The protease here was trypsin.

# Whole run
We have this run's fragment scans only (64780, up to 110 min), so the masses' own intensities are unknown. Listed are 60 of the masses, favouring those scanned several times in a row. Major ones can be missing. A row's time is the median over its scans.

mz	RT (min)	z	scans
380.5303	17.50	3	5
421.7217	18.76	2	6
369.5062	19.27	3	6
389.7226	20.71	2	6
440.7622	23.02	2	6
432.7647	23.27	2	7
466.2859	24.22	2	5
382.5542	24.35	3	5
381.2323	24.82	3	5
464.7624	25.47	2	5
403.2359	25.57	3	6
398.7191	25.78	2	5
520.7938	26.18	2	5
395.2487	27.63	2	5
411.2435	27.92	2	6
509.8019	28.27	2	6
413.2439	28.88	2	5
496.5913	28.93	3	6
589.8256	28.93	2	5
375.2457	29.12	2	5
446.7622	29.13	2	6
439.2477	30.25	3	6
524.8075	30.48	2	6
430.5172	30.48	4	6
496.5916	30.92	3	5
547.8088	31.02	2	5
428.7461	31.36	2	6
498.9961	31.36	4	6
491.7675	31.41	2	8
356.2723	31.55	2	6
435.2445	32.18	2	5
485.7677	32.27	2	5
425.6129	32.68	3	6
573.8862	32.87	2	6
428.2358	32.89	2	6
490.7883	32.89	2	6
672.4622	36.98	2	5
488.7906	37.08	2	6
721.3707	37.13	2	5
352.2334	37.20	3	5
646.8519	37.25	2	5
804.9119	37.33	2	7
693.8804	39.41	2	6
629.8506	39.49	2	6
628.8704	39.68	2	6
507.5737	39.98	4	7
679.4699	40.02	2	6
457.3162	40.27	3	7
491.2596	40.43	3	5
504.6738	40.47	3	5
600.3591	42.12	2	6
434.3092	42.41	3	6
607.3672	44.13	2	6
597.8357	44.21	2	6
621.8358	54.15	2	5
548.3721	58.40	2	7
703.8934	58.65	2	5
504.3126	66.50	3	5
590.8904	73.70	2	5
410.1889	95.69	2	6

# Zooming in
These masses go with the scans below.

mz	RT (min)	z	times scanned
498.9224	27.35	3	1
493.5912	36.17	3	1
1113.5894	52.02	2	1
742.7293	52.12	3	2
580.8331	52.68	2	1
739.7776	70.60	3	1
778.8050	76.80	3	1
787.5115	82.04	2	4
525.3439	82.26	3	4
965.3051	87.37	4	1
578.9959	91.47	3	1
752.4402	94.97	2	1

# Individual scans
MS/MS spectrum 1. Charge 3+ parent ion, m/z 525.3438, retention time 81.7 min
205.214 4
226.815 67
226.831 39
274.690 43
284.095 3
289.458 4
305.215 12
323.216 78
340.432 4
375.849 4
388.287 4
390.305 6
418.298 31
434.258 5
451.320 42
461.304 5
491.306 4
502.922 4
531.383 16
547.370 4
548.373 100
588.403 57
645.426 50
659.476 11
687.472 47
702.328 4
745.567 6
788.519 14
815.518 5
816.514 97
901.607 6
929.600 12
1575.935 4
Call: (+304.21)-LLGVEIPPK(+304.21)
Chance of being right: 0.99
Fragment annotation: 548.37 (y2) | 816.51 (b5) | 323.22 (y3 2+) | 588.40 (b3) | 645.43 (y3) | 687.47 (b4) | 274.69 (y2 2+) | 451.32 (y1) | 418.30 (b1) | 531.38 (b2) | 788.52 (a5) | 929.60 (b6) | 305.22 (cleaved tag) | 659.48 (a4) | 390.31 (a1) | 901.61 (a6)

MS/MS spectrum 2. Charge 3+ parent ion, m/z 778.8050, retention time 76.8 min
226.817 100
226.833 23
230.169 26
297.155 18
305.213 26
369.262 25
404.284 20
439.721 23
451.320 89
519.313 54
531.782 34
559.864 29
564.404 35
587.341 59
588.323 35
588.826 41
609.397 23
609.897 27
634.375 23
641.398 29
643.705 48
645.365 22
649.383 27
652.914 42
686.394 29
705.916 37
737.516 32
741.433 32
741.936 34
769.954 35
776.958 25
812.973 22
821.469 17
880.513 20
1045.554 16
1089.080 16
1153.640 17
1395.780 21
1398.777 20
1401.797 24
Call: (+304.21)-K(+304.21)IMTAQEAAAFIK(+304.21)
Chance of being right: 0.99
Fragment annotation: 451.32 (y1) | 705.92 (b7 2+) | 564.40 (y2) | 741.94 (b8 2+ iso1) | 741.43 (b8 2+) | 737.52 (b1) | 641.40 (b6 2+) | 305.21 (cleaved tag) | 776.96 (b9 2+) | 369.26 (b1 2+)

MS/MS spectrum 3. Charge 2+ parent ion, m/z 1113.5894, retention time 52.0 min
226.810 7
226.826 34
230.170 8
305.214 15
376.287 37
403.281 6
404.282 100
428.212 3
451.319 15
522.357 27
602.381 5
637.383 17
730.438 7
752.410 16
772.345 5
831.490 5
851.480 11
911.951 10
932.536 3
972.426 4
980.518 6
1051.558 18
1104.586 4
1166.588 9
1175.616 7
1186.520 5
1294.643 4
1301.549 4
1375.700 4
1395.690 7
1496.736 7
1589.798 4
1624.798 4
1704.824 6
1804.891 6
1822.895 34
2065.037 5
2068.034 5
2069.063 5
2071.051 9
Call: (+304.21)-VPTGATTQDAEVDDAK(+304.21)
Chance of being right: 0.99
Fragment annotation: 404.28 (b1) | 376.29 (a1) | 1822.90 (y15) | 522.36 (y2) | 1051.56 (y7) | 637.38 (y3) | 752.41 (y4) | 451.32 (y1) | 305.21 (cleaved tag) | 851.48 (y5) | 911.95 (y15 2+) | 1166.59 (y8) | 1175.62 (b9) | 1496.74 (y11) | 730.44 (b5) | 1395.69 (y10) | 1704.82 (b14) | 980.52 (y6) | 1804.89 (y15-H2O) | 602.38 (b3) | 831.49 (b6) | 1624.80 (y13) | 1294.64 (y9) | 1104.59 (parent-H2O 2+) | 1375.70 (b11) | 1589.80 (b13) | 932.54 (b7) | 428.21 (int. PTGAT)

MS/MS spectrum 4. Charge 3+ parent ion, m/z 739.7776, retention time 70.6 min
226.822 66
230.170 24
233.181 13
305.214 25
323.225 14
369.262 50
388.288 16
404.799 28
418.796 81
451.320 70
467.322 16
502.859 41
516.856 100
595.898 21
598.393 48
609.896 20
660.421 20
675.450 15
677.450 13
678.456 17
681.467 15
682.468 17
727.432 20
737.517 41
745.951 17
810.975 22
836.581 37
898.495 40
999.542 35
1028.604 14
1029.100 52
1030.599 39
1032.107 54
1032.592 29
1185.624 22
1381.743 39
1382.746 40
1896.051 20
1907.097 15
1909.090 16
Call: (+304.21)-K(+304.21)VPVWTGNEFK(+304.21)
Chance of being right: 0.99
Fragment annotation: 516.86 (b4 2+) | 418.80 (b2 2+) | 451.32 (y1) | 369.26 (b1 2+) | 598.39 (y2) | 737.52 (b1) | 1382.75 (y9 iso1) | 898.50 (y5) | 1381.74 (y9) | 836.58 (b2) | 999.54 (y6) | 305.21 (cleaved tag) | 1185.62 (y7) | 609.90 (b5 2+) | 660.42 (b6 2+) | 727.43 (y3) | 745.95 (b8 2+) | 467.32 (b3 2+)

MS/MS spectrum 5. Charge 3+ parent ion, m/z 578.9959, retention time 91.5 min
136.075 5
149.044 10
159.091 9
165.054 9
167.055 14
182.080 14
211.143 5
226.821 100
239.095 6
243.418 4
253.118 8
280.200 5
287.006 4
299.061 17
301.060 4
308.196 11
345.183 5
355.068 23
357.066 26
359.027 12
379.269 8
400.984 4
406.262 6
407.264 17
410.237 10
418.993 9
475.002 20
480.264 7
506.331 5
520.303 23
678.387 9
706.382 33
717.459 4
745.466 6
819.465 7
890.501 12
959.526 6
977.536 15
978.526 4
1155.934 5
Call: (+304.21)-TNWLASPPLVVAY
Chance of being right: 0.99
Fragment annotation: 706.38 (b3) | 520.30 (b2) | 407.26 (int. PPLV) | 977.54 (b6) | 182.08 (y1) | 890.50 (b5) | 308.20 (int. PPL) | 678.39 (a3) | 159.09 (Imm-W) | 253.12 (y2) | 819.47 (b4) | 959.53 (b6-H2O) | 406.26 (b1) | 136.08 (Imm-Y) | 506.33 (int. PPLVV)

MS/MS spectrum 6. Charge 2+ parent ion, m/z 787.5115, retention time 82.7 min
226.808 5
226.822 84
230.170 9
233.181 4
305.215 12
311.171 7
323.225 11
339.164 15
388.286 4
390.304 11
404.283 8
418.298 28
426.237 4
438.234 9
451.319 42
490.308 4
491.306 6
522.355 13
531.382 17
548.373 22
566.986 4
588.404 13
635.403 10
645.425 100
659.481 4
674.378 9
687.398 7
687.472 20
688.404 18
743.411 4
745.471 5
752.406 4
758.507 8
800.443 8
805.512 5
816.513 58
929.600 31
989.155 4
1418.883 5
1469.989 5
The same neutral mass as scan 1, in a different charge state. Shared peaks include scan 1's b2, b3, b4, b5, b6, y1, y2 and y3.
Call: (+304.21)-LLGVEIPPK(+304.21)
Chance of being right: 0.99
Fragment annotation: 645.43 (y3) | 816.51 (b5) | 451.32 (y1) | 929.60 (b6) | 418.30 (b1) | 548.37 (y2) | 687.47 (b4) | 531.38 (b2) | 588.40 (b3) | 305.22 (cleaved tag) | 390.30 (a1) | 758.51 (y4) | 659.48 (a4)

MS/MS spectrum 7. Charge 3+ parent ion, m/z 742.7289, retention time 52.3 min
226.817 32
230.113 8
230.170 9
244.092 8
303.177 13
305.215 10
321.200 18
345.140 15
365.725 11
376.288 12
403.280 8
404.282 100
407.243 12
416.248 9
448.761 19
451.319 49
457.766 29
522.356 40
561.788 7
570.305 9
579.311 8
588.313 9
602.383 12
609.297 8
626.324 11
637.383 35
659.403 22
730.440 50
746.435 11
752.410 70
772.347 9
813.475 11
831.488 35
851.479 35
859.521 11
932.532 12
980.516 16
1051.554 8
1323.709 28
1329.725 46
The same neutral mass as scan 3, in a different charge state and at about the same time. Recurring here: that scan's b7, y1, y2, y3, y4, y5, y6 and y7.
Call: (+304.21)-VPTGATTQDAEVDDAK(+304.21)
Chance of being right: 0.99
Fragment annotation: 404.28 (b1) | 752.41 (y4) | 730.44 (b5) | 451.32 (y1) | 522.36 (y2) | 851.48 (y5) | 637.38 (y3) | 831.49 (b6) | 659.40 (b4) | 980.52 (y6) | 345.14 (int. TQD) | 932.53 (b7) | 602.38 (b3) | 376.29 (a1) | 813.48 (b6-H2O) | 305.22 (cleaved tag) | 244.09 (int. QD) | 1051.55 (y7) | 230.11 (int. TQ)

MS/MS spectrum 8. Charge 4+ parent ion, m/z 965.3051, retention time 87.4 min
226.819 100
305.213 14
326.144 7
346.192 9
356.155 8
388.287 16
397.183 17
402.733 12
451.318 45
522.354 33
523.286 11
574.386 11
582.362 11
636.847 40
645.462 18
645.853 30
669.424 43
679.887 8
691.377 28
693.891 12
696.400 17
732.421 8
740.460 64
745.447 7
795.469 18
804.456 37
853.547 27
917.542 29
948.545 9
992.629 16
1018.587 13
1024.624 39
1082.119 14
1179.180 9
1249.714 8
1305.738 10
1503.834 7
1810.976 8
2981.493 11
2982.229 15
Call: (+304.21)-M(+15.99)APALLTGNTIVIK(+304.21)PSEFTPNNAIAFAK(+304.21)
Chance of being right: 0.90
Fragment annotation: 740.46 (y4) | 451.32 (y1) | 669.42 (y3) | 1024.62 (b14 2+) | 804.46 (b5) | 522.35 (y2) | 917.54 (b6) | 691.38 (b4) | 853.55 (y5) | 645.46 (int. VIK(+304.21)) | 397.18 (int. PNNA) | 305.21 (cleaved tag) | 1018.59 (b7) | 523.29 (b2) | 1810.98 (y14) | 1249.71 (y9) | 326.14 (int. PNN)

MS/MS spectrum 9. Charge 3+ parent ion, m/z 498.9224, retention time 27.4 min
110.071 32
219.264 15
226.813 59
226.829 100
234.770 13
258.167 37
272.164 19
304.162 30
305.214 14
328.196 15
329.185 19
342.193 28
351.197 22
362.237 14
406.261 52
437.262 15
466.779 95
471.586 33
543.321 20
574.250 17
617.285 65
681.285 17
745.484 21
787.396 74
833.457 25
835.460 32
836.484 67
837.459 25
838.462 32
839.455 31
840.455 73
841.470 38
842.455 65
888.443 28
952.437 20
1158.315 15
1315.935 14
Call: (+304.21)-THTGITM(+15.99)EER
Chance of being right: 0.99
Fragment annotation: 787.40 (y7-CH4SO) | 617.29 (y5-CH4SO) | 406.26 (b1) | 110.07 (Imm-H) | 304.16 (y2) | 888.44 (y8-CH4SO) | 342.19 (b4-H2O 2+) | 351.20 (b4 2+) | 543.32 (b2) | 952.44 (y8) | 272.16 (b2 2+) | 681.29 (y5) | 305.21 (cleaved tag)

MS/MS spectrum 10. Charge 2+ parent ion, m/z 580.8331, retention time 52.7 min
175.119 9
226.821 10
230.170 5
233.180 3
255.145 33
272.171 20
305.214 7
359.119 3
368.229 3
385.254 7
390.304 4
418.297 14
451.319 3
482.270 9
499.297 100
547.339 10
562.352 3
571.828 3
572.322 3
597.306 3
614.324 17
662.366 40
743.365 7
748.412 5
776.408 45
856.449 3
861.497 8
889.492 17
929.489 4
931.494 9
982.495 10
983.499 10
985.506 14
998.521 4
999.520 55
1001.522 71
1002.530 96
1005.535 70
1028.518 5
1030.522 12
Call: (+304.21)-LEDNLPR
Chance of being right: 0.99
Fragment annotation: 499.30 (y4) | 776.41 (b4) | 662.37 (b3) | 255.15 (y2-NH3) | 272.17 (y2) | 889.49 (b5) | 614.32 (y5) | 418.30 (b1) | 547.34 (b2) | 175.12 (y1) | 482.27 (y4-NH3) | 861.50 (a5) | 385.25 (y3) | 743.37 (y6) | 305.21 (cleaved tag) | 748.41 (a4) | 390.30 (a1) | 359.12 (int. EDN) | 571.83 (parent-H2O 2+) | 368.23 (y3-NH3) | 572.32 (parent-NH3 2+)

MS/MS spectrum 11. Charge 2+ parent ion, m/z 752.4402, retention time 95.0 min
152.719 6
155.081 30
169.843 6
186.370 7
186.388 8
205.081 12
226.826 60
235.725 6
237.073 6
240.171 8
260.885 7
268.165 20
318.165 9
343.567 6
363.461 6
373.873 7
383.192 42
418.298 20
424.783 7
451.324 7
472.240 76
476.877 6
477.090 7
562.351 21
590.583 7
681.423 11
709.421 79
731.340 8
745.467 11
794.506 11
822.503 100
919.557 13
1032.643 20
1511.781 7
Call: (+304.21)-IGSFIPIPGIDA
Chance of being right: 0.99
Fragment annotation: 822.50 (b5) | 709.42 (b4) | 472.24 (y5) | 383.19 (int. PGID) | 155.08 (int. PG) | 562.35 (b3) | 1032.64 (b7) | 418.30 (b1) | 268.17 (int. IPG) | 919.56 (b6) | 205.08 (y2) | 681.42 (a4) | 794.51 (a5) | 318.17 (y3)

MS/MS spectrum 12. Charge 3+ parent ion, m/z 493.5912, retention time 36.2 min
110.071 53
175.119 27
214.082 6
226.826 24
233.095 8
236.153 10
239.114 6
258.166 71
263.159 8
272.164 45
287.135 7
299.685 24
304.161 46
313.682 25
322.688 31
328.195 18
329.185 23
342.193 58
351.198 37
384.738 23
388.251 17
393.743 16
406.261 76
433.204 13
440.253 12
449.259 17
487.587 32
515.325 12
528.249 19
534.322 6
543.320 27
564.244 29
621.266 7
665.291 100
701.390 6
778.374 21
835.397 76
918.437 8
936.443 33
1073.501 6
Relative to scan 9, the neutral mass is about 15.99 Da lighter. Recurring here: scan 9's b1, b2, b2 2+, b4 2+ and y2. Shifted by that mass: scan 9's y5 to 665.29, y8 to 936.44.
Call: (+304.21)-THTGITMEER
Chance of being right: 0.99
Fragment annotation: 665.29 (y5) | 835.40 (y7) | 406.26 (b1) | 342.19 (b4-H2O 2+) | 110.07 (Imm-H) | 304.16 (y2) | 272.16 (b2 2+) | 351.20 (b4 2+) | 936.44 (y8) | 487.59 (parent-H2O 3+) | 322.69 (b3 2+) | 564.24 (y4) | 175.12 (y1) | 543.32 (b2) | 313.68 (b3-H2O 2+) | 778.37 (y6) | 528.25 (y9-H2O 2+) | 449.26 (b6-H2O 2+) | 433.20 (y3) | 515.33 (a2) | 263.16 (b2-H2O 2+) | 918.44 (y8-H2O) | 233.10 (int. TM) | 287.14 (y2-NH3) | 701.39 (b4) | 239.11 (int. HT) | 1073.50 (y9)

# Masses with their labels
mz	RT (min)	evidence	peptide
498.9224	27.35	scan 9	(+304.21)-THTGITM(+15.99)EER
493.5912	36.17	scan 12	(+304.21)-THTGITMEER
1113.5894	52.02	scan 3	(+304.21)-VPTGATTQDAEVDDAK(+304.21)
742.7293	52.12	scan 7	(+304.21)-VPTGATTQDAEVDDAK(+304.21)
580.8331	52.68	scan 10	(+304.21)-LEDNLPR
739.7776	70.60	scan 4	(+304.21)-K(+304.21)VPVWTGNEFK(+304.21)
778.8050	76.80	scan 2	(+304.21)-K(+304.21)IMTAQEAAAFIK(+304.21)
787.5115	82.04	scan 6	(+304.21)-LLGVEIPPK(+304.21)
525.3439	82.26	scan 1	(+304.21)-LLGVEIPPK(+304.21)
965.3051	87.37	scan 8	(+304.21)-M(+15.99)APALLTGNTIVIK(+304.21)PSEFTPNNAIAFAK(+304.21)
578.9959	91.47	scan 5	(+304.21)-TNWLASPPLVVAY
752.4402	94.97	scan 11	(+304.21)-IGSFIPIPGIDA